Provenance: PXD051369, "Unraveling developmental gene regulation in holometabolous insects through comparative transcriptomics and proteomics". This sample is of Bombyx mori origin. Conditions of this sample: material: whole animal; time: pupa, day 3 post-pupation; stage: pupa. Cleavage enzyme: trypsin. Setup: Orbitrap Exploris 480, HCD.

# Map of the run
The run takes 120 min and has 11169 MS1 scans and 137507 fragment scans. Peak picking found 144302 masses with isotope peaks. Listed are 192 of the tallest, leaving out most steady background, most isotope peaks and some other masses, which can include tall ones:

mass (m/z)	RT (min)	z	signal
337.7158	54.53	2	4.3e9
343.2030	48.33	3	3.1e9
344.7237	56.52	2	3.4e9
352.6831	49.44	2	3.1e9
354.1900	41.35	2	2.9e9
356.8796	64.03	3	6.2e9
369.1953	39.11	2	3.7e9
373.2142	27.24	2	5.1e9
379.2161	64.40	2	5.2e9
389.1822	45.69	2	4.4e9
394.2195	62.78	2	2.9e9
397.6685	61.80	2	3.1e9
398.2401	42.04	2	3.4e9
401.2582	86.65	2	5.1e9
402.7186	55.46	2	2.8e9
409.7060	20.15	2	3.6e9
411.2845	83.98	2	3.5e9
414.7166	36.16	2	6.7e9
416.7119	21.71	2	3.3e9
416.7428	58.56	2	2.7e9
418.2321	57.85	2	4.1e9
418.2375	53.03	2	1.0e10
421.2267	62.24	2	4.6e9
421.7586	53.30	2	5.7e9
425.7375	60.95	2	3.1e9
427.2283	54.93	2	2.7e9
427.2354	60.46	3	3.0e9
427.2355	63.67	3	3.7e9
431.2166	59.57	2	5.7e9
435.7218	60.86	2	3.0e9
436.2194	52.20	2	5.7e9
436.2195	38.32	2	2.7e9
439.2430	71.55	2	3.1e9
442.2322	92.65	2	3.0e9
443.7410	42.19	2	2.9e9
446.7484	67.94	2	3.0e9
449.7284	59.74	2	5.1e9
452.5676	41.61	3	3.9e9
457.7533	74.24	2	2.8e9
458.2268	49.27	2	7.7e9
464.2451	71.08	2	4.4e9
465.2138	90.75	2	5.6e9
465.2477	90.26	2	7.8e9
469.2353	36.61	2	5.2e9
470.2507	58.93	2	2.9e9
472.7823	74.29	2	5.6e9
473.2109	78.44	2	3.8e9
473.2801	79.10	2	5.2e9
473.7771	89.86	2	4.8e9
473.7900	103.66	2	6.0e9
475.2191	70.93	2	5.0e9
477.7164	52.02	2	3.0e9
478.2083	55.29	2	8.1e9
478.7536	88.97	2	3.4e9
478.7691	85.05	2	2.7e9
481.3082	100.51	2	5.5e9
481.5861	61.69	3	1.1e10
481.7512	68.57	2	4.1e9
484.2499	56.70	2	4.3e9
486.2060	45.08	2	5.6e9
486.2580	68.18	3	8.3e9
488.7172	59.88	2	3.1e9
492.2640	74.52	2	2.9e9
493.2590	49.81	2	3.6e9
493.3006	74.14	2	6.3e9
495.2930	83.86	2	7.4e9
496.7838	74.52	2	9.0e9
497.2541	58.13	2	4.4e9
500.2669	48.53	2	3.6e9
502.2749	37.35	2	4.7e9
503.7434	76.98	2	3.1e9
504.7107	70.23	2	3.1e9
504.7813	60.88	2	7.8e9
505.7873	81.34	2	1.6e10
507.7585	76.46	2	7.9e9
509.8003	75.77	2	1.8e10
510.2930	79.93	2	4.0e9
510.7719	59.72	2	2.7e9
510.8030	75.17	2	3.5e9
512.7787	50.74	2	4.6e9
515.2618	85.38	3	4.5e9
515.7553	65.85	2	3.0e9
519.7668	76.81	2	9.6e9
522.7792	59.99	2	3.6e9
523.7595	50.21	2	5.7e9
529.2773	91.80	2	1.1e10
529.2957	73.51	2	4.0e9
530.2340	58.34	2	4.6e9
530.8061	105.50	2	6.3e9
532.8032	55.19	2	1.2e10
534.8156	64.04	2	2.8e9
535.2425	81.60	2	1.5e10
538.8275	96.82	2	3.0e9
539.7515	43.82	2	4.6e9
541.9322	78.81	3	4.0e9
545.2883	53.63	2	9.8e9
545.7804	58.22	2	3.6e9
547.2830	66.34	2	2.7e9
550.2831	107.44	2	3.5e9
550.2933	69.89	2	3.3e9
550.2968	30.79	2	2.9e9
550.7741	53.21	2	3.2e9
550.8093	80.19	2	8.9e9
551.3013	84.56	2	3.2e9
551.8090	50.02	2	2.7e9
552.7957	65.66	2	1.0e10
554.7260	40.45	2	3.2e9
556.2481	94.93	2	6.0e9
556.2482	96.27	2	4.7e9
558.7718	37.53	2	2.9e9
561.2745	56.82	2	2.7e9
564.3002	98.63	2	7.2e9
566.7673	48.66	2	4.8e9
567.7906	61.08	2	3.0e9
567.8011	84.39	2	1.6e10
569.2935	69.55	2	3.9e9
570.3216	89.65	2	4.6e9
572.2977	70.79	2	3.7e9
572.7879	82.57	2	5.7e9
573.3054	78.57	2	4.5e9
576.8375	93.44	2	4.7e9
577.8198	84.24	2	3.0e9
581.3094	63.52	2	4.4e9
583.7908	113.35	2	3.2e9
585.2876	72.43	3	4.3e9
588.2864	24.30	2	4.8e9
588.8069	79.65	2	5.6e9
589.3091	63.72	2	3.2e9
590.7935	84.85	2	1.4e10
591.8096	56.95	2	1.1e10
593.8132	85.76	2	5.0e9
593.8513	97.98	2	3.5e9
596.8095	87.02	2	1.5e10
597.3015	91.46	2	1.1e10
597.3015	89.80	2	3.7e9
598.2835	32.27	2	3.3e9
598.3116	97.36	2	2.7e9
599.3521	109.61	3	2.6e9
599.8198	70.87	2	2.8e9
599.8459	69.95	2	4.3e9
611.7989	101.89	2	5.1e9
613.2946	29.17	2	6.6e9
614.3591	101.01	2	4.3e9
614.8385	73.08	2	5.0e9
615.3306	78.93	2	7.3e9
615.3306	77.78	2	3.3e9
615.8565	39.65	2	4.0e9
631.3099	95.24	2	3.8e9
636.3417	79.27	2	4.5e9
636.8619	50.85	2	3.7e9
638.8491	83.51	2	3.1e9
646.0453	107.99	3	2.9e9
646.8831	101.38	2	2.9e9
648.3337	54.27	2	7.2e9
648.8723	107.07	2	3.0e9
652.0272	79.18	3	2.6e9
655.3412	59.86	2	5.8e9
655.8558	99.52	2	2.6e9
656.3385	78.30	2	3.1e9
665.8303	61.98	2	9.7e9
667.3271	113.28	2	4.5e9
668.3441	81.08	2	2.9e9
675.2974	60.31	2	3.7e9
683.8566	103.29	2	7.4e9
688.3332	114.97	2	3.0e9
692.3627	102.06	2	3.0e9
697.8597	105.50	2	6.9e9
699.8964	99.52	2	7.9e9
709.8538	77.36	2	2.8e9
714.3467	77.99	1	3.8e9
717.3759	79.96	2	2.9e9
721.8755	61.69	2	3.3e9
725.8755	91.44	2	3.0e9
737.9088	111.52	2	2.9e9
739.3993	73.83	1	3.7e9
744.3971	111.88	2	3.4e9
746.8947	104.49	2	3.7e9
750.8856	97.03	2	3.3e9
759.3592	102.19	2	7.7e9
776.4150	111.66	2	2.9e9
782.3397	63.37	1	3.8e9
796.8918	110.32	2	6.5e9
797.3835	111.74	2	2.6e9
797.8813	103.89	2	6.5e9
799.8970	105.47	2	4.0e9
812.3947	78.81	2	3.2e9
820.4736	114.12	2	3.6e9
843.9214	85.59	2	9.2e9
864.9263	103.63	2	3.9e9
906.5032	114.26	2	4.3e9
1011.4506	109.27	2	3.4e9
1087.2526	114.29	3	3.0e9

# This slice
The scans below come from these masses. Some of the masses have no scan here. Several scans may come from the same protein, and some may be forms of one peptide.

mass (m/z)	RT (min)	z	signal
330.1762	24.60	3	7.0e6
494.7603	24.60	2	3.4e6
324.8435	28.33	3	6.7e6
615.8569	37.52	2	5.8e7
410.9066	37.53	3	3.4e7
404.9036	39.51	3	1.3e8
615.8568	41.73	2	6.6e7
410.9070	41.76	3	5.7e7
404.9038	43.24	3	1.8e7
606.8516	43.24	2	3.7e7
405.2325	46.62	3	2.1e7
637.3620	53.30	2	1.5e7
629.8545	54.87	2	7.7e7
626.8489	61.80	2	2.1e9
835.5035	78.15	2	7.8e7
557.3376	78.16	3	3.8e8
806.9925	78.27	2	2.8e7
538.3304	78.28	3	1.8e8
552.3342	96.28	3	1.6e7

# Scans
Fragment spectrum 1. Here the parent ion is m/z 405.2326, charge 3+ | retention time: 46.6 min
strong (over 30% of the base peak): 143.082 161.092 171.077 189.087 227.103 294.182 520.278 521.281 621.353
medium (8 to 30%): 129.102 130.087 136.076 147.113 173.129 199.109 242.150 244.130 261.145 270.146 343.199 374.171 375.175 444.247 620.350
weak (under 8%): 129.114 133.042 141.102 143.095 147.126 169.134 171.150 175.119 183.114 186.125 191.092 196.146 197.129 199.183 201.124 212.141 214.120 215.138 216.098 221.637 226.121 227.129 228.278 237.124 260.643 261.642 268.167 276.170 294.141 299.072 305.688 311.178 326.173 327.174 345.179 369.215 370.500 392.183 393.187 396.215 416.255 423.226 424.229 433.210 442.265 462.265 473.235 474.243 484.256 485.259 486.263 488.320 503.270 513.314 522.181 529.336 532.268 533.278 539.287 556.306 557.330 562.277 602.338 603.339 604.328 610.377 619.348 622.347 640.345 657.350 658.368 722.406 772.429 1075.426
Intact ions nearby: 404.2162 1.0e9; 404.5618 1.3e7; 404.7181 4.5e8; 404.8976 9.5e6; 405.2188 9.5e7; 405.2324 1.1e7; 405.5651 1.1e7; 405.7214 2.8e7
Assignments:
| m/z | ion |
|---|---|
| 147.113 | y1 |
| 244.130 | y2 |
| 343.199 | y3 |
| 442.265 | y4 |
| 221.637 | y4^2 |
| 556.306 | y5 |
| 657.350 | y6 |
| 345.179 | b3 |
| 444.247 | b4 |
| 557.330 | b5 |
| 658.368 | b6 |
| 772.429 | b7 |
| 129.102 | y1-H2O |
| 130.087 | y1-NH3 |
| 226.121 | y2-H2O |
| 227.103 | y2-NH3 |
| 326.173 | y3-NH3 |
| 539.287 | y5-NH3 |
| 270.146 | y5-NH3^2 |
| 199.109 | b2-NH3 |
| 529.336 | a5 |
ID: KSEVITNVVN(-17.03)K
How sure: 75%

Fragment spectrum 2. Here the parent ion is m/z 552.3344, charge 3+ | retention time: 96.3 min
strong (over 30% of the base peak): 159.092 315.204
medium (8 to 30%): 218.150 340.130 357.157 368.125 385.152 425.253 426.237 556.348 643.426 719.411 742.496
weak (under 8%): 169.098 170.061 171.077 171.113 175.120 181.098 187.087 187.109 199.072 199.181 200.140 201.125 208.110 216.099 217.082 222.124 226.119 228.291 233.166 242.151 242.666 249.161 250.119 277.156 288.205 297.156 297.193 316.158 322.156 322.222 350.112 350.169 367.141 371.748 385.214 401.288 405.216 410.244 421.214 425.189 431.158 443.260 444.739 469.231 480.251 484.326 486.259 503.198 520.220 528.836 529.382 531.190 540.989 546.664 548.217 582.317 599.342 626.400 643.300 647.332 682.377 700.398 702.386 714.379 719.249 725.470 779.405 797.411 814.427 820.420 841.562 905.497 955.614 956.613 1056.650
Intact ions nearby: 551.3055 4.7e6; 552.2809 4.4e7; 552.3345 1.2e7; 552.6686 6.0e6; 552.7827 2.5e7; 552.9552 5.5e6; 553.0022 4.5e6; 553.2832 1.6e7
Assignments:
| m/z | ion |
|---|---|
| 175.120 | y1 |
| 288.205 | y2 |
| 401.288 | y3 |
| 529.382 | y4 |
| 643.426 | y5 |
| 322.222 | y5^2 |
| 742.496 | y6 |
| 371.748 | y6^2 |
| 841.562 | y7 |
| 955.614 | y8 |
| 1056.650 | y9 |
| 528.836 | y9^2 |
| 171.113 | b1 |
| 486.259 | b4 |
| 599.342 | b5 |
| 700.398 | b6 |
| 814.427 | b7 |
| 626.400 | y5-NH3 |
| 725.470 | y6-NH3 |
| 469.231 | b4-NH3 |
| 582.317 | b5-NH3 |
| 682.377 | b6-H2O |
| 797.411 | b7-NH3 |
| 546.664 | precursor-NH3^3 |
ID: (+42.01)-KSEVITNVVNKLIR
How sure: 40%

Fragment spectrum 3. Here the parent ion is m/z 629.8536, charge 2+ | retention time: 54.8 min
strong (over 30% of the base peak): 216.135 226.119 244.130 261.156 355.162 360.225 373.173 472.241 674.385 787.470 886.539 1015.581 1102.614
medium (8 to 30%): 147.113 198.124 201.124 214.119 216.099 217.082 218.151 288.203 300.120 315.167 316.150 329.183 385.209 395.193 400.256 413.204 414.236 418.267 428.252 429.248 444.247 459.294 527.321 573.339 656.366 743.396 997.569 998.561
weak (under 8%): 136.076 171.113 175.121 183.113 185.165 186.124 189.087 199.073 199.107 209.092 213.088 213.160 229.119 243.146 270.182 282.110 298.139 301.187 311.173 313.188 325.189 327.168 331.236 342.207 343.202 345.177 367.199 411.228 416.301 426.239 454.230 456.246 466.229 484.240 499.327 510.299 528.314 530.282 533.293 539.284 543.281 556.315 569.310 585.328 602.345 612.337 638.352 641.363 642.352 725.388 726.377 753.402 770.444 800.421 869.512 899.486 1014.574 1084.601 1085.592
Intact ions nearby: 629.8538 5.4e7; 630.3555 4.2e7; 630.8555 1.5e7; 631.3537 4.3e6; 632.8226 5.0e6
Assignments:
| m/z | ion |
|---|---|
| 147.113 | y1 |
| 261.156 | y2 |
| 360.225 | y3 |
| 459.294 | y4 |
| 573.339 | y5 |
| 674.385 | y6 |
| 787.470 | y7 |
| 886.539 | y8 |
| 1015.581 | y9 |
| 1102.614 | y10 |
| 244.130 | b2 |
| 373.173 | b3 |
| 472.241 | b4 |
| 585.328 | b5 |
| 800.421 | b7 |
| 899.486 | b8 |
| 998.561 | b9 |
| 243.146 | y2-H2O |
| 343.202 | y3-NH3 |
| 556.315 | y5-NH3 |
| 329.183 | y6-NH3^2 |
| 770.444 | y7-NH3 |
| 869.512 | y8-NH3 |
| 997.569 | y9-H2O |
| 1084.601 | y10-H2O |
| 1085.592 | y10-NH3 |
| 226.119 | b2-H2O |
| 355.162 | b3-H2O |
| 454.230 | b4-H2O |
| 216.135 | a2 |
| 345.177 | a3 |
| 444.247 | a4 |
| 185.165 | int(VI-CO) |
| 186.124 | int(NV-CO) |
| 189.087 | int(SE-CO) |
| 199.073 | int(SE-H2O) |
| 201.124 | int(EV-CO) |
| 213.160 | int(VI) |
| 214.119 | int(NV) |
| 216.099 | int(TN) |
| 217.082 | int(SE) |
| 229.119 | int(EV) |
| 298.139 | int(SEV-H2O) |
| 313.188 | int(NVV) |
| 315.167 | int(TNV) |
| 316.150 | int(SEV) |
| 414.236 | int(TNVV) |
| 428.252 | int(VITN) |
ID: (+27.99)-KSEVITNVVNK
How sure: 70%
Could also be: K(+27.99)SEVITNVVNK - 20%
The fragments leave the site open.

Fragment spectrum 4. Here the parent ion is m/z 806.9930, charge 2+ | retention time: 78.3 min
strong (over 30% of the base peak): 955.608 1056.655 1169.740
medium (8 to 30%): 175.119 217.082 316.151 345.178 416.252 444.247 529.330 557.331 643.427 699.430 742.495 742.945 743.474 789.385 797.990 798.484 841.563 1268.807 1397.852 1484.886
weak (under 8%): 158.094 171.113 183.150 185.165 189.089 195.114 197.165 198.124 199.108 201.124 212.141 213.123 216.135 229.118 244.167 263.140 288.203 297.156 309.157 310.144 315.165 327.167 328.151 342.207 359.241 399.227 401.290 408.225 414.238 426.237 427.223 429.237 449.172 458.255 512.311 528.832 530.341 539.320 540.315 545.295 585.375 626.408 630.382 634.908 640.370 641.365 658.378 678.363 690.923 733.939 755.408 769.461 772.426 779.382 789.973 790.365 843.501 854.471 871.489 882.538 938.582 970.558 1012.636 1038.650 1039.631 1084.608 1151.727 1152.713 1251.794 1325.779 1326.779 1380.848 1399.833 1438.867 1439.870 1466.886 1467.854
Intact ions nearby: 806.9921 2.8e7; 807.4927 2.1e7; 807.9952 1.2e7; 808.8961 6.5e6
Assignments:
| m/z | ion |
|---|---|
| 175.119 | y1 |
| 288.203 | y2 |
| 401.290 | y3 |
| 643.427 | y5 |
| 742.495 | y6 |
| 841.563 | y7 |
| 955.608 | y8 |
| 1056.655 | y9 |
| 528.832 | y9^2 |
| 1169.740 | y10 |
| 585.375 | y10^2 |
| 1268.807 | y11 |
| 634.908 | y11^2 |
| 1397.852 | y12 |
| 699.430 | y12^2 |
| 1484.886 | y13 |
| 742.945 | y13^2 |
| 216.135 | b2 |
| 345.178 | b3 |
| 444.247 | b4 |
| 557.331 | b5 |
| 658.378 | b6 |
| 772.426 | b7 |
| 871.489 | b8 |
| 970.558 | b9 |
| 1084.608 | b10 |
| 1325.779 | b12 |
| 1438.867 | b13 |
| 158.094 | y1-NH3 |
| 938.582 | y8-NH3 |
| 1038.650 | y9-H2O |
| 1039.631 | y9-NH3 |
| 1151.727 | y10-H2O |
| 1152.713 | y10-NH3 |
| 1466.886 | y13-H2O |
| 1467.854 | y13-NH3 |
| 733.939 | y13-H2O^2 |
| 198.124 | b2-H2O |
| 199.108 | b2-NH3 |
| 327.167 | b3-H2O |
| 328.151 | b3-NH3 |
| 426.237 | b4-H2O |
| 427.223 | b4-NH3 |
| 539.320 | b5-H2O |
| 640.370 | b6-H2O |
| 854.471 | b8-NH3 |
| 416.252 | a4 |
| 630.382 | a6 |
| 843.501 | a8 |
| 797.990 | precursor-H2O^2 |
| 798.484 | precursor-NH3^2 |
| 189.089 | int(SE-CO) |
| 201.124 | int(EV-CO) |
| 217.082 | int(SE) |
| 229.118 | int(EV) |
| 297.156 | int(TNV-H2O) |
| 315.165 | int(TNV) |
| 316.151 | int(SEV) |
| 414.238 | int(TNVV) |
| 429.237 | int(SEVI) |
| 1326.779 | b12 13C |
| 1439.870 | b13 13C |
ID: KSEVITNVVNKLIR
How sure: 99%

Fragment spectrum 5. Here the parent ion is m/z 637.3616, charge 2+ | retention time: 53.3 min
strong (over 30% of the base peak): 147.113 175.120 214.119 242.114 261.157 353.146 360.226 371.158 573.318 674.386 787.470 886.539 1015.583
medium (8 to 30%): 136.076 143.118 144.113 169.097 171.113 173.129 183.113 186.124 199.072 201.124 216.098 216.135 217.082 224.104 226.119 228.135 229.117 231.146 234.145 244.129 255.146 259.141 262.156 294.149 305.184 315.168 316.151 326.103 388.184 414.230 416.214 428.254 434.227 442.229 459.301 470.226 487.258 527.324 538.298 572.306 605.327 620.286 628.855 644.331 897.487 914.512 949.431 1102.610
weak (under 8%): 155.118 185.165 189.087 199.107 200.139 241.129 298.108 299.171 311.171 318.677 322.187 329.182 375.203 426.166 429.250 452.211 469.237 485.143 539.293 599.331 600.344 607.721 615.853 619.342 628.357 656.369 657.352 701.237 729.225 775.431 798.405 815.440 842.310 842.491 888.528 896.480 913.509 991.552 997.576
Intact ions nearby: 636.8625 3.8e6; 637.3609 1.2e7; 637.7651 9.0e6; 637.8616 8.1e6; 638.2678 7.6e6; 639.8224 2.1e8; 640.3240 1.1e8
Assignments:
| m/z | ion |
|---|---|
| 147.113 | y1 |
| 261.157 | y2 |
| 360.226 | y3 |
| 459.301 | y4 |
| 674.386 | y6 |
| 787.470 | y7 |
| 886.539 | y8 |
| 1015.583 | y9 |
| 1102.610 | y10 |
| 259.141 | b2 |
| 388.184 | b3 |
| 487.258 | b4 |
| 600.344 | b5 |
| 244.129 | y2-NH3 |
| 656.369 | y6-H2O |
| 657.352 | y6-NH3 |
| 329.182 | y6-NH3^2 |
| 997.576 | y9-H2O |
| 241.129 | b2-H2O |
| 242.114 | b2-NH3 |
| 371.158 | b3-NH3 |
| 469.237 | b4-H2O |
| 470.226 | b4-NH3 |
| 798.405 | b7-NH3 |
| 896.480 | b8-H2O |
| 144.113 | a1 |
| 231.146 | a2 |
| 628.357 | precursor-H2O^2 |
| 628.855 | precursor-NH3^2 |
| 186.124 | int(NV-CO) |
| 189.087 | int(SE-CO) |
| 199.072 | int(SE-H2O) |
| 214.119 | int(NV) |
| 216.098 | int(TN) |
| 217.082 | int(SE) |
| 315.168 | int(TNV) |
| 316.151 | int(SEV) |
| 428.254 | int(VITN) |
ID: (+43.01)-KSEVITNVVNK
How sure: 90%

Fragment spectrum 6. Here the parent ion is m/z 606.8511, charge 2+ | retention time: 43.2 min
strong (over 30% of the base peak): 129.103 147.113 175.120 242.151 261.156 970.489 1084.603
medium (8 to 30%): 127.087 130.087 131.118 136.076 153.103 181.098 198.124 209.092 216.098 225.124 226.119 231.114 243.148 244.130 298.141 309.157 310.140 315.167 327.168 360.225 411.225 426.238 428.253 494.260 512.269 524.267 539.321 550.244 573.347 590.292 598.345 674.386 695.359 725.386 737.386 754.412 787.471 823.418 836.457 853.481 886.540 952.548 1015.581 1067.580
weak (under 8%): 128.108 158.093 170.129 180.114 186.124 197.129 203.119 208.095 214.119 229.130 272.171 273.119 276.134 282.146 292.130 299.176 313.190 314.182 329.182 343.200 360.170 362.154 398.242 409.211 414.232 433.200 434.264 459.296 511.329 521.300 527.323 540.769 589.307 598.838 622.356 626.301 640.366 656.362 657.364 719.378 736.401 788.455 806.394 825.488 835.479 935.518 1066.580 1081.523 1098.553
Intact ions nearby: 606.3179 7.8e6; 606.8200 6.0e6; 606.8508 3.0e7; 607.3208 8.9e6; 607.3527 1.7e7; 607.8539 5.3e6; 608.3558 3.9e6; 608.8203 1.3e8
Against scan 5, this peptide measures about 61.02 Da lighter. Shared peaks include scan 5's y1, y2, y3, y4, y6, y7, y8 and y9. Shifted by that mass: that scan's b2 to 198.124, b3 to 327.168, b4 to 426.238, b5 to 539.321.
Assignments:
| m/z | ion |
|---|---|
| 147.113 | y1 |
| 261.156 | y2 |
| 360.225 | y3 |
| 459.296 | y4 |
| 674.386 | y6 |
| 787.471 | y7 |
| 886.540 | y8 |
| 1015.581 | y9 |
| 1084.603 | y10 |
| 198.124 | b2 |
| 327.168 | b3 |
| 426.238 | b4 |
| 539.321 | b5 |
| 640.366 | b6 |
| 754.412 | b7 |
| 853.481 | b8 |
| 952.548 | b9 |
| 129.103 | y1-H2O |
| 130.087 | y1-NH3 |
| 243.148 | y2-H2O |
| 244.130 | y2-NH3 |
| 343.200 | y3-NH3 |
| 657.364 | y6-NH3 |
| 329.182 | y6-NH3^2 |
| 1067.580 | y10-NH3 |
| 180.114 | b2-H2O |
| 181.098 | b2-NH3 |
| 309.157 | b3-H2O |
| 310.140 | b3-NH3 |
| 409.211 | b4-NH3 |
| 622.356 | b6-H2O |
| 736.401 | b7-H2O |
| 737.386 | b7-NH3 |
| 836.457 | b8-NH3 |
| 935.518 | b9-NH3 |
| 170.129 | a2 |
| 299.176 | a3 |
| 398.242 | a4 |
| 511.329 | a5 |
| 825.488 | a8 |
| 598.345 | precursor-NH3^2 |
| 186.124 | int(NV-CO) |
| 214.119 | int(NV) |
| 216.098 | int(TN) |
| 298.141 | int(S(-18.01)EV) |
| 313.190 | int(NVV) |
| 315.167 | int(TNV) |
| 411.225 | int(S(-18.01)EVI) |
| 428.253 | int(VITN) |
ID: KS(-18.01)EVITNVVNK
How sure: 90%

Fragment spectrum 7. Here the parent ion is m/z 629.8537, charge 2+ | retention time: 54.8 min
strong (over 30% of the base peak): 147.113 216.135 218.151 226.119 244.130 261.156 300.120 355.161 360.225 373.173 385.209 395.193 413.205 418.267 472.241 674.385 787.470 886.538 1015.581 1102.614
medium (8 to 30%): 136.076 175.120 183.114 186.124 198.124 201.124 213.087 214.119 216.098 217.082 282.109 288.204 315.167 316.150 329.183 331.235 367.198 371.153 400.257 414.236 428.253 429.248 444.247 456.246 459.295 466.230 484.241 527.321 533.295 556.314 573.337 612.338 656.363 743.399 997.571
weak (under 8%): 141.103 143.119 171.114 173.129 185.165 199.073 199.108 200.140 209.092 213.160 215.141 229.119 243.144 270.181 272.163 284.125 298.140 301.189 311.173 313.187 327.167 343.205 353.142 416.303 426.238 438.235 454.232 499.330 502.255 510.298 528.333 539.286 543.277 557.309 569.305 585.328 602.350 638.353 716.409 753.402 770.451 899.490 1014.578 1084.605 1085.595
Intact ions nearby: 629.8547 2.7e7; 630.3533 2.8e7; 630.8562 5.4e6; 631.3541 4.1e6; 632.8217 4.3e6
Compared with scan 5, this peptide measures about 15.02 Da lighter. The peaks in common include scan 5's y2, y3, y4, y6, y7, y8, y9 and y10. Moved by the same mass: scan 5's b2 to 244.130, b3 to 373.173, b4 to 472.241, b5 to 585.328.
Assignments:
| m/z | ion |
|---|---|
| 147.113 | y1 |
| 261.156 | y2 |
| 360.225 | y3 |
| 459.295 | y4 |
| 573.337 | y5 |
| 674.385 | y6 |
| 787.470 | y7 |
| 886.538 | y8 |
| 1015.581 | y9 |
| 1102.614 | y10 |
| 244.130 | b2 |
| 373.173 | b3 |
| 472.241 | b4 |
| 585.328 | b5 |
| 899.490 | b8 |
| 243.144 | y2-H2O |
| 556.314 | y5-NH3 |
| 329.183 | y6-NH3^2 |
| 997.571 | y9-H2O |
| 1084.605 | y10-H2O |
| 1085.595 | y10-NH3 |
| 226.119 | b2-H2O |
| 355.161 | b3-H2O |
| 454.232 | b4-H2O |
| 216.135 | a2 |
| 444.247 | a4 |
| 185.165 | int(VI-CO) |
| 186.124 | int(NV-CO) |
| 199.073 | int(SE-H2O) |
| 201.124 | int(EV-CO) |
| 213.160 | int(VI) |
| 214.119 | int(NV) |
| 215.141 | int(IT) |
| 216.098 | int(TN) |
| 217.082 | int(SE) |
| 229.119 | int(EV) |
| 298.140 | int(SEV-H2O) |
| 313.187 | int(NVV) |
| 315.167 | int(TNV) |
| 316.150 | int(SEV) |
| 414.236 | int(TNVV) |
| 428.253 | int(VITN) |
ID: (+27.99)-KSEVITNVVNK
How sure: 85%

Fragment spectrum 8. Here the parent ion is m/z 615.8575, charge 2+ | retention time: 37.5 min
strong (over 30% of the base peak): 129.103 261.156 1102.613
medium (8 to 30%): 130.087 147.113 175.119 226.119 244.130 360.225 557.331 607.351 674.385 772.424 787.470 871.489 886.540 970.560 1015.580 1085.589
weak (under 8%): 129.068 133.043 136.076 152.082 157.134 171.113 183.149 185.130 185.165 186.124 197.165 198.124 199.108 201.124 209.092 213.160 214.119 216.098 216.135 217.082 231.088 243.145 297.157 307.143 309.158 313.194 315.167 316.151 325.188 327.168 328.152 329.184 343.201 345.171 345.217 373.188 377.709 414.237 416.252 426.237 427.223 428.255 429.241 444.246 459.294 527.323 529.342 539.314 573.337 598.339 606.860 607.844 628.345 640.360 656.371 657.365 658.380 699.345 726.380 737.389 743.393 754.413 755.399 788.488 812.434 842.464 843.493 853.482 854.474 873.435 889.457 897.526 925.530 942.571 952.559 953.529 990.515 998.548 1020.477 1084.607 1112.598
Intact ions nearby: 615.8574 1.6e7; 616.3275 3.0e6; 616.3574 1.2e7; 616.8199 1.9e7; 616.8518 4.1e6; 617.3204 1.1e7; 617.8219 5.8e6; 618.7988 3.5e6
Against scan 6, this peptide measures about 18.01 Da heavier. The peaks in common include that scan's y1, y2, y3, y4, y6, y7, y8 and y9. Shifted by that mass: that scan's b2 to 216.135, b4 to 444.246, b5 to 557.331, b6 to 658.380, b7 to 772.424.
Assignments:
| m/z | ion |
|---|---|
| 147.113 | y1 |
| 261.156 | y2 |
| 360.225 | y3 |
| 459.294 | y4 |
| 573.337 | y5 |
| 674.385 | y6 |
| 787.470 | y7 |
| 886.540 | y8 |
| 1015.580 | y9 |
| 1102.613 | y10 |
| 216.135 | b2 |
| 444.246 | b4 |
| 557.331 | b5 |
| 658.380 | b6 |
| 772.424 | b7 |
| 871.489 | b8 |
| 970.560 | b9 |
| 1084.607 | b10 |
| 129.103 | y1-H2O |
| 130.087 | y1-NH3 |
| 243.145 | y2-H2O |
| 244.130 | y2-NH3 |
| 343.201 | y3-NH3 |
| 656.371 | y6-H2O |
| 329.184 | y6-NH3^2 |
| 998.548 | y9-NH3 |
| 1085.589 | y10-NH3 |
| 198.124 | b2-H2O |
| 199.108 | b2-NH3 |
| 327.168 | b3-H2O |
| 328.152 | b3-NH3 |
| 426.237 | b4-H2O |
| 427.223 | b4-NH3 |
| 754.413 | b7-H2O |
| 755.399 | b7-NH3 |
| 377.709 | b7-H2O^2 |
| 853.482 | b8-H2O |
| 953.529 | b9-NH3 |
| 416.252 | a4 |
| 843.493 | a8 |
| 942.571 | a9 |
| 607.351 | precursor-NH3^2 |
| 185.165 | int(VI-CO) |
| 186.124 | int(NV-CO) |
| 213.160 | int(VI) |
| 214.119 | int(NV) |
| 216.098 | int(TN) |
| 217.082 | int(SE) |
| 297.157 | int(TNV-H2O) |
| 315.167 | int(TNV) |
| 316.151 | int(SEV) |
| 414.237 | int(TNVV) |
ID: KSEVITNVVNK
How sure: 99%

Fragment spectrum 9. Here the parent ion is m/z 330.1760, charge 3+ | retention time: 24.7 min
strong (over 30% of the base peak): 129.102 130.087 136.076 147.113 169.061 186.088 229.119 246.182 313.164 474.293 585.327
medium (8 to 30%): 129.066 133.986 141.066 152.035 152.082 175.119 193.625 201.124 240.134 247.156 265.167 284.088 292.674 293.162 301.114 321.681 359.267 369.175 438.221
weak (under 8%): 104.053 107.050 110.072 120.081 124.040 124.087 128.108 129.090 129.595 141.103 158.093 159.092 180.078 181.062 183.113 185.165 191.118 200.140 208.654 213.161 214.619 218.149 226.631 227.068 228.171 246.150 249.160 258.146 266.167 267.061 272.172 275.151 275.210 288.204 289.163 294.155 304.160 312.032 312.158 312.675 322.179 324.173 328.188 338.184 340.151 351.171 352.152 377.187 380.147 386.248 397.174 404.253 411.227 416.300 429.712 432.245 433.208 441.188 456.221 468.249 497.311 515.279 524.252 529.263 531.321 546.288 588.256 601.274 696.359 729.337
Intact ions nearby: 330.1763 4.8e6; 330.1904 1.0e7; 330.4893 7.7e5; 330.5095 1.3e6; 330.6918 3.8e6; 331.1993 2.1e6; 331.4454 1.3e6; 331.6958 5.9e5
Assignments:
| m/z | ion |
|---|---|
| 147.113 | y1 |
| 275.210 | y2 |
| 404.253 | y3 |
| 696.359 | y5 |
| 180.078 | b1 |
| 293.162 | b2 |
| 456.221 | b3 |
| 129.102 | y1-H2O |
| 130.087 | y1-NH3 |
| 129.595 | y2-NH3^2 |
| 193.625 | y3-H2O^2 |
| 515.279 | y4-H2O |
| 258.146 | y4-H2O^2 |
| 275.151 | b2-H2O |
| 438.221 | b3-H2O |
| 152.082 | a1 |
| 265.167 | a2 |
| 324.173 | precursor-H2O^3 |
| 110.072 | immonium H |
| 136.076 | immonium Y |
ID: (+42.01)-HLYEEKK
How sure: 85%

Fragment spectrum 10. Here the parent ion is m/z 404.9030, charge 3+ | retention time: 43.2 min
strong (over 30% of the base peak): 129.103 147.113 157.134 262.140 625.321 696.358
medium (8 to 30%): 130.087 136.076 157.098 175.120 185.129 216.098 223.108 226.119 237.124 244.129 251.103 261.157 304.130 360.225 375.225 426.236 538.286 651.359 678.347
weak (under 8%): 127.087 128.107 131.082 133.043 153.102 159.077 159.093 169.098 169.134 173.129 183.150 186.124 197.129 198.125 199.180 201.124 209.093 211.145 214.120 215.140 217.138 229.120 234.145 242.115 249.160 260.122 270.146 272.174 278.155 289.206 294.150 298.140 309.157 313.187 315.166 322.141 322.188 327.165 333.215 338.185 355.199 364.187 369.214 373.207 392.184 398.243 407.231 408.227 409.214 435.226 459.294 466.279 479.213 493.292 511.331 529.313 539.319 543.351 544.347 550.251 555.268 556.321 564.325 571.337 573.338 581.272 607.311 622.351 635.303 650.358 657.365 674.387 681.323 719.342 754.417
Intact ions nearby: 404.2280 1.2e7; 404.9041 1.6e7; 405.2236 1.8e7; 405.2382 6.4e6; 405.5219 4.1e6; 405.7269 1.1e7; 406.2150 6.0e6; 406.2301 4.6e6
Assignments:
| m/z | ion |
|---|---|
| 147.113 | y1 |
| 261.157 | y2 |
| 131.082 | y2^2 |
| 360.225 | y3 |
| 459.294 | y4 |
| 573.338 | y5 |
| 674.387 | y6 |
| 198.125 | b2 |
| 327.165 | b3 |
| 426.236 | b4 |
| 539.319 | b5 |
| 754.417 | b7 |
| 129.103 | y1-H2O |
| 130.087 | y1-NH3 |
| 244.129 | y2-NH3 |
| 657.365 | y6-NH3 |
| 309.157 | b3-H2O |
| 408.227 | b4-H2O |
| 409.214 | b4-NH3 |
| 622.351 | b6-H2O |
| 398.243 | a4 |
ID: KS(-18.01)EVITNVVNK
How sure: 50%
Could also be: KSE(-18.01)VITNVVNK - 40%
The fragments leave the site open.

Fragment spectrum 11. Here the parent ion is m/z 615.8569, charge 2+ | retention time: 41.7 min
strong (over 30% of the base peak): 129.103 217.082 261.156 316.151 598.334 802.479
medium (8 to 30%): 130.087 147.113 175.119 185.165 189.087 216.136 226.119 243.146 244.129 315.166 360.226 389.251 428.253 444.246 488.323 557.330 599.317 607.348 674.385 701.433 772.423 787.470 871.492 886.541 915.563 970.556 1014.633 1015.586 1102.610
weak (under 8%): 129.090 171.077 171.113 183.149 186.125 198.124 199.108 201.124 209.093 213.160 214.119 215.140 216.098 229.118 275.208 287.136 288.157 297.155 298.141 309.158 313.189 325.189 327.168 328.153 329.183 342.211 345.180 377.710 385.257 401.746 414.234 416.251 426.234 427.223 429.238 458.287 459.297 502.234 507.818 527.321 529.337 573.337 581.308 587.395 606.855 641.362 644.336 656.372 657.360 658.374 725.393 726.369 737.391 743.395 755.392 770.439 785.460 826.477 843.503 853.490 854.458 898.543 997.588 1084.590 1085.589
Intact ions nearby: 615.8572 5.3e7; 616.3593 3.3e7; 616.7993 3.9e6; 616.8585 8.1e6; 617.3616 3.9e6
Same precursor as scan 8, but 4 min later. Shared peaks include scan 8's y3, y4, y5, y6, y7, y8, y9 and y10.
Assignments:
| m/z | ion |
|---|---|
| 147.113 | y1 |
| 261.156 | y2 |
| 360.226 | y3 |
| 459.297 | y4 |
| 573.337 | y5 |
| 674.385 | y6 |
| 787.470 | y7 |
| 886.541 | y8 |
| 1015.586 | y9 |
| 1102.610 | y10 |
| 216.136 | b2 |
| 345.180 | b3 |
| 444.246 | b4 |
| 557.330 | b5 |
| 658.374 | b6 |
| 772.423 | b7 |
| 871.492 | b8 |
| 970.556 | b9 |
| 129.103 | y1-H2O |
| 130.087 | y1-NH3 |
| 243.146 | y2-H2O |
| 244.129 | y2-NH3 |
| 656.372 | y6-H2O |
| 657.360 | y6-NH3 |
| 329.183 | y6-NH3^2 |
| 770.439 | y7-NH3 |
| 1085.589 | y10-NH3 |
| 198.124 | b2-H2O |
| 199.108 | b2-NH3 |
| 327.168 | b3-H2O |
| 328.153 | b3-NH3 |
| 426.234 | b4-H2O |
| 427.223 | b4-NH3 |
| 755.392 | b7-NH3 |
| 377.710 | b7-H2O^2 |
| 854.458 | b8-NH3 |
| 416.251 | a4 |
| 529.337 | a5 |
| 606.855 | precursor-H2O^2 |
| 607.348 | precursor-NH3^2 |
| 297.155 | int(TNV-H2O) |
| 298.141 | int(SEV-H2O) |
| 313.189 | int(NVV) |
| 315.166 | int(TNV) |
| 316.151 | int(SEV) |
| 414.234 | int(TNVV) |
| 428.253 | int(VITN) |
| 429.238 | int(SEVI) |
ID: KSEVITNVVNK
How sure: 99%

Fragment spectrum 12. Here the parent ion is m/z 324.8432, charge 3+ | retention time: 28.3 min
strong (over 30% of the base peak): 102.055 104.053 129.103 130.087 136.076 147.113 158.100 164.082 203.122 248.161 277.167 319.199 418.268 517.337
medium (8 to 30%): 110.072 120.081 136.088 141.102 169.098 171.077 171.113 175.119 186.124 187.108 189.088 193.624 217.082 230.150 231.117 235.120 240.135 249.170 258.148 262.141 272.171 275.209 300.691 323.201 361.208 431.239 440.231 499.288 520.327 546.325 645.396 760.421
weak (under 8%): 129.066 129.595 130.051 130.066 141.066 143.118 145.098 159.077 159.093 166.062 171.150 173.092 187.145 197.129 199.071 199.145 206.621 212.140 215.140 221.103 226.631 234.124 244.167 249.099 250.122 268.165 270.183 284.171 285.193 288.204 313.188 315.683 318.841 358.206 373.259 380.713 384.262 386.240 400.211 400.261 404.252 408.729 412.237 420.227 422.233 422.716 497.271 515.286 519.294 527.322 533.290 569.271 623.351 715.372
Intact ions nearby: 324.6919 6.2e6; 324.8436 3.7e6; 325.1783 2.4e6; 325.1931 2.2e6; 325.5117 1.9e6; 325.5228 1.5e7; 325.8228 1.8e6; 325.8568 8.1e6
Against scan 9, the neutral mass is about 16.00 Da lighter. Shared peaks include that scan's y1, y2 and y3. Shifted by that mass: that scan's b1 to 164.082, b2 to 277.167, b3 to 440.231.
Assignments:
| m/z | ion |
|---|---|
| 147.113 | y1 |
| 275.209 | y2 |
| 404.252 | y3 |
| 533.290 | y4 |
| 164.082 | b1 |
| 277.167 | b2 |
| 440.231 | b3 |
| 569.271 | b4 |
| 129.103 | y1-H2O |
| 130.087 | y1-NH3 |
| 129.595 | y2-NH3^2 |
| 386.240 | y3-H2O |
| 193.624 | y3-H2O^2 |
| 515.286 | y4-H2O |
| 258.148 | y4-H2O^2 |
| 136.088 | a1 |
| 249.170 | a2 |
| 412.237 | a3 |
| 318.841 | precursor-H2O^3 |
| 102.055 | immonium E |
| 110.072 | immonium H |
| 136.076 | immonium Y |
ID: (+26.02)-HLYEEKK
How sure: 75%

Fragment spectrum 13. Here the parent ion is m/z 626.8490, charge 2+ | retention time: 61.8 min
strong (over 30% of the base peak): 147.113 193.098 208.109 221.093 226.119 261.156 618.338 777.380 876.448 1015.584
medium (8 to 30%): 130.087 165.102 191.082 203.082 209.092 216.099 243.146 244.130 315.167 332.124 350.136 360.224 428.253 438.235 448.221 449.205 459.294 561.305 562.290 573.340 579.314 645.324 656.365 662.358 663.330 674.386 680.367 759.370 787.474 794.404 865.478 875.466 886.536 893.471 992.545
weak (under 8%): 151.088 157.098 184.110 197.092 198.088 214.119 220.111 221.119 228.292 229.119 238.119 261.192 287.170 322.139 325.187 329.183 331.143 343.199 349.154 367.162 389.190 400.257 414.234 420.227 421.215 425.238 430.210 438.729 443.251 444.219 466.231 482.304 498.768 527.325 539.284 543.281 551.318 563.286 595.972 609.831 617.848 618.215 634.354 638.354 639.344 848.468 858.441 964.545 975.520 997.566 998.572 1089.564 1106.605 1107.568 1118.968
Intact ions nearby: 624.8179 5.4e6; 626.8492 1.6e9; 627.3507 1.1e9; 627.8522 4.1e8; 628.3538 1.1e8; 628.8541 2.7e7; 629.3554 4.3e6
Assignments: no ion series assigned
ID: no reliable match

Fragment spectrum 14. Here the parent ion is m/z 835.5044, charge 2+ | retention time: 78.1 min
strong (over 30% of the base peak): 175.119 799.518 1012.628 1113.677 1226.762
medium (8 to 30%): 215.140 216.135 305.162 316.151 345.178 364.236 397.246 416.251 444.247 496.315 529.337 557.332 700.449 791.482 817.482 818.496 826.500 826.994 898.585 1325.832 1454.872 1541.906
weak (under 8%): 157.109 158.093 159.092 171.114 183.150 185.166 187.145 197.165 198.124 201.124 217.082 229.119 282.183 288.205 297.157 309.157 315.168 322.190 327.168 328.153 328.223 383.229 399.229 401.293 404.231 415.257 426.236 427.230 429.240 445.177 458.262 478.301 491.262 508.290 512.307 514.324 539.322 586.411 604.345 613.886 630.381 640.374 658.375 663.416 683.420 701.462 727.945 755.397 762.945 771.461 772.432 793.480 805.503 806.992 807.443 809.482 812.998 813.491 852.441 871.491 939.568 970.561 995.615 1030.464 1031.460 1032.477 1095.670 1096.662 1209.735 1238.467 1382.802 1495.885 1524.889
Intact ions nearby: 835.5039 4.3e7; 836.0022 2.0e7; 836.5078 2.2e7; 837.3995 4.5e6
Against scan 4, this peptide measures about 57.02 Da heavier. The peaks in common include scan 4's b4, b5, b6, b8, b9, y1, y2 and y3. Moved by the same mass: scan 4's b12 to 1382.802, b13 to 1495.885, y5 to 700.449, y6 to 799.518, y7 to 898.585.
Assignments:
| m/z | ion |
|---|---|
| 175.119 | y1 |
| 288.205 | y2 |
| 401.293 | y3 |
| 586.411 | y4 |
| 700.449 | y5 |
| 799.518 | y6 |
| 898.585 | y7 |
| 1012.628 | y8 |
| 1113.677 | y9 |
| 1226.762 | y10 |
| 613.886 | y10^2 |
| 1325.832 | y11 |
| 663.416 | y11^2 |
| 1454.872 | y12 |
| 727.945 | y12^2 |
| 1541.906 | y13 |
| 771.461 | y13^2 |
| 216.135 | b2 |
| 345.178 | b3 |
| 444.247 | b4 |
| 557.332 | b5 |
| 658.375 | b6 |
| 871.491 | b8 |
| 970.561 | b9 |
| 1382.802 | b12 |
| 1495.885 | b13 |
| 157.109 | y1-H2O |
| 158.093 | y1-NH3 |
| 683.420 | y5-NH3 |
| 1095.670 | y9-H2O |
| 1096.662 | y9-NH3 |
| 1209.735 | y10-NH3 |
| 1524.889 | y13-NH3 |
| 762.945 | y13-NH3^2 |
| 198.124 | b2-H2O |
| 327.168 | b3-H2O |
| 328.153 | b3-NH3 |
| 426.236 | b4-H2O |
| 539.322 | b5-H2O |
| 640.374 | b6-H2O |
| 755.397 | b7-NH3 |
| 416.251 | a4 |
| 529.337 | a5 |
| 630.381 | a6 |
| 826.500 | precursor-H2O^2 |
| 826.994 | precursor-NH3^2 |
| 187.145 | int(IT-CO) |
| 201.124 | int(EV-CO) |
| 215.140 | int(IT) |
| 217.082 | int(SE) |
| 229.119 | int(EV) |
| 297.157 | int(TNV-H2O) |
| 315.168 | int(TNV) |
| 316.151 | int(SEV) |
| 427.230 | int(NVVN) |
ID: KSEVITNVVNK(+57.02)LIR
How sure: 90%

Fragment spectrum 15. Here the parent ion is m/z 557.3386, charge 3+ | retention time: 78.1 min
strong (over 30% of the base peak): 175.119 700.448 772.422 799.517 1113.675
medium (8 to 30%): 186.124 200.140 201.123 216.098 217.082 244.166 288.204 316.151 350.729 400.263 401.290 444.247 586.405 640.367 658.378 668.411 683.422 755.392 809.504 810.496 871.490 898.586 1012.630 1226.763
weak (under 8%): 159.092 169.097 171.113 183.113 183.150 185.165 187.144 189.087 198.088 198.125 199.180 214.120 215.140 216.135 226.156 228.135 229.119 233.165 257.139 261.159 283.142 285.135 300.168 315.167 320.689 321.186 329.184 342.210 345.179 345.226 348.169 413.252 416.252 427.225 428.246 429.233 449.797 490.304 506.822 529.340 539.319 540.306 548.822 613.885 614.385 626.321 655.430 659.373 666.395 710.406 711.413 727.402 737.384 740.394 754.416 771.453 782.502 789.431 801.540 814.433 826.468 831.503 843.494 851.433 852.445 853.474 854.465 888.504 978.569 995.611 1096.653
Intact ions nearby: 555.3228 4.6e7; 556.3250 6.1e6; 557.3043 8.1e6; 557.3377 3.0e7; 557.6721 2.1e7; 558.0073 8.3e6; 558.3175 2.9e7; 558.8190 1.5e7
Same neutral mass as scan 14, in a different charge state and at about the same time. Recurring here: scan 14's y5, y6, y7, y8, y9, y10, y10^2 and y13^2.
Assignments:
| m/z | ion |
|---|---|
| 175.119 | y1 |
| 288.204 | y2 |
| 401.290 | y3 |
| 586.405 | y4 |
| 700.448 | y5 |
| 350.729 | y5^2 |
| 799.517 | y6 |
| 400.263 | y6^2 |
| 898.586 | y7 |
| 449.797 | y7^2 |
| 1012.630 | y8 |
| 506.822 | y8^2 |
| 1113.675 | y9 |
| 1226.763 | y10 |
| 613.885 | y10^2 |
| 771.453 | y13^2 |
| 216.135 | b2 |
| 345.179 | b3 |
| 444.247 | b4 |
| 658.378 | b6 |
| 772.422 | b7 |
| 871.490 | b8 |
| 683.422 | y5-NH3 |
| 995.611 | y8-NH3 |
| 1096.653 | y9-NH3 |
| 198.125 | b2-H2O |
| 427.225 | b4-NH3 |
| 539.319 | b5-H2O |
| 540.306 | b5-NH3 |
| 640.367 | b6-H2O |
| 320.689 | b6-H2O^2 |
| 754.416 | b7-H2O |
| 755.392 | b7-NH3 |
| 853.474 | b8-H2O |
| 854.465 | b8-NH3 |
| 416.252 | a4 |
| 843.494 | a8 |
| 186.124 | int(NV-CO) |
| 187.144 | int(IT-CO) |
| 189.087 | int(SE-CO) |
| 198.088 | int(TN-H2O) |
| 201.123 | int(EV-CO) |
| 214.120 | int(NV) |
| 215.140 | int(IT) |
| 216.098 | int(TN) |
| 217.082 | int(SE) |
| 229.119 | int(EV) |
| 300.168 | int(NK(+57.02)) |
| 315.167 | int(TNV) |
| 316.151 | int(SEV) |
| 329.184 | int(ITN) |
| 413.252 | int(NK(+57.02)L) |
| 429.233 | int(SEVI) |
| 614.385 | y10^2 13C |
ID: KSEVITNVVNK(+57.02)LIR
How sure: 90%

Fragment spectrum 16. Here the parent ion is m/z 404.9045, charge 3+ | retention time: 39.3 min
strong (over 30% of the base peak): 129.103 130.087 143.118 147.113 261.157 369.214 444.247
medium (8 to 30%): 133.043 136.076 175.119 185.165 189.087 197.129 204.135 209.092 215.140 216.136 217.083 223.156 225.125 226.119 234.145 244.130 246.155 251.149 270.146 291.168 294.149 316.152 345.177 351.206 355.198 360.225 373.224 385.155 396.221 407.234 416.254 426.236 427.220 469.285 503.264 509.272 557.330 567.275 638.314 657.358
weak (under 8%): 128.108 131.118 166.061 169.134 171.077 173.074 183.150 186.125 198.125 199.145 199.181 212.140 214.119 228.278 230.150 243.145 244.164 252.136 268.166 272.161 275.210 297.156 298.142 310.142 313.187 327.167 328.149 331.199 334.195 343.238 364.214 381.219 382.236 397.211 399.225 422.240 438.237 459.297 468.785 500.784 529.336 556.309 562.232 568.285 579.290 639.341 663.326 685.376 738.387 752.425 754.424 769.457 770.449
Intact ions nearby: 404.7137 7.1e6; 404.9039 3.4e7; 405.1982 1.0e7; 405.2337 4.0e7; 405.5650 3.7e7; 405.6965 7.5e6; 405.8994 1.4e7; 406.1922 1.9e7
The same neutral mass as scan 6, at another charge, but 4 min earlier. A modification may sit on another residue here, which would move the fragments between the two sites. Shared peaks include that scan's y1, y2, y3 and y4.
Assignments:
| m/z | ion |
|---|---|
| 147.113 | y1 |
| 261.157 | y2 |
| 360.225 | y3 |
| 459.297 | y4 |
| 230.150 | y4^2 |
| 769.457 | y7 |
| 216.136 | b2 |
| 345.177 | b3 |
| 444.247 | b4 |
| 557.330 | b5 |
| 129.103 | y1-H2O |
| 130.087 | y1-NH3 |
| 243.145 | y2-H2O |
| 244.130 | y2-NH3 |
| 556.309 | y5-NH3 |
| 639.341 | y6-NH3 |
| 752.425 | y7-NH3 |
| 198.125 | b2-H2O |
| 327.167 | b3-H2O |
| 328.149 | b3-NH3 |
| 426.236 | b4-H2O |
| 427.220 | b4-NH3 |
| 416.254 | a4 |
| 529.336 | a5 |
| 399.225 | precursor-NH3^3 |
| 297.156 | int(T(-18.01)NV) |
| 298.142 | int(SEV-H2O) |
| 313.187 | int(NVV) |
| 316.152 | int(SEV) |
ID: KSEVIT(-18.01)NVVNK
How sure: 90%

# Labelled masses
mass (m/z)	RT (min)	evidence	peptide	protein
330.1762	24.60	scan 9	(+42.01)-HLYEEKK	LP3 (or a close relative)
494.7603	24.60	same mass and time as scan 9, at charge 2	(+42.01)-HLYEEKK	LP3 (or a close relative)
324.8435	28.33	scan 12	(+26.02)-HLYEEKK (uncertain)	LP3 (or a close relative), if the peptide is right
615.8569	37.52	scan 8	KSEVITNVVNK	LP3 (or a close relative)
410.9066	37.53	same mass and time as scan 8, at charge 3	KSEVITNVVNK	LP3 (or a close relative)
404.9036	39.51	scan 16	KSEVIT(-18.01)NVVNK	LP3 (or a close relative)
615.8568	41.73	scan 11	KSEVITNVVNK	LP3 (or a close relative)
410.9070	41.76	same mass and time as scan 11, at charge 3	KSEVITNVVNK	LP3 (or a close relative)
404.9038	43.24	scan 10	KS(-18.01)EVITNVVNK (site uncertain)	LP3 (or a close relative)
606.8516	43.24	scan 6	KS(-18.01)EVITNVVNK	LP3 (or a close relative)
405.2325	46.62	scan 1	KSEVITNVVN(-17.03)K (uncertain)	LP3 (or a close relative), if the peptide is right
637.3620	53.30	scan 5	(+43.01)-KSEVITNVVNK	LP3 (or a close relative)
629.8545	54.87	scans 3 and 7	(+27.99)-KSEVITNVVNK	LP3 (or a close relative)
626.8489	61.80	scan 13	unassigned	-
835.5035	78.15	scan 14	KSEVITNVVNK(+57.02)LIR	LP3 (or a close relative)
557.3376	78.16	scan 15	KSEVITNVVNK(+57.02)LIR	LP3 (or a close relative)
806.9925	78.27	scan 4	KSEVITNVVNKLIR	LP3 (or a close relative)
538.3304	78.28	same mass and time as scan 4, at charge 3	KSEVITNVVNKLIR	LP3 (or a close relative)
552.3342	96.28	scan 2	(+42.01)-KSEVITNVVNKLIR (only a guess)	LP3 (or a close relative), if the peptide is right

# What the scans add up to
- Scans 3, 4, 5, 6, 7, 8, 9, 10, 11, 14, 15 and 16: 3 peptides of Low molecular mass lipoprotein 3 (LP3, Q00802). These scans cover residues 49-68 of its 256 residues. Each could also come from a close relative. Scans 1, 2 and 12 may belong here too.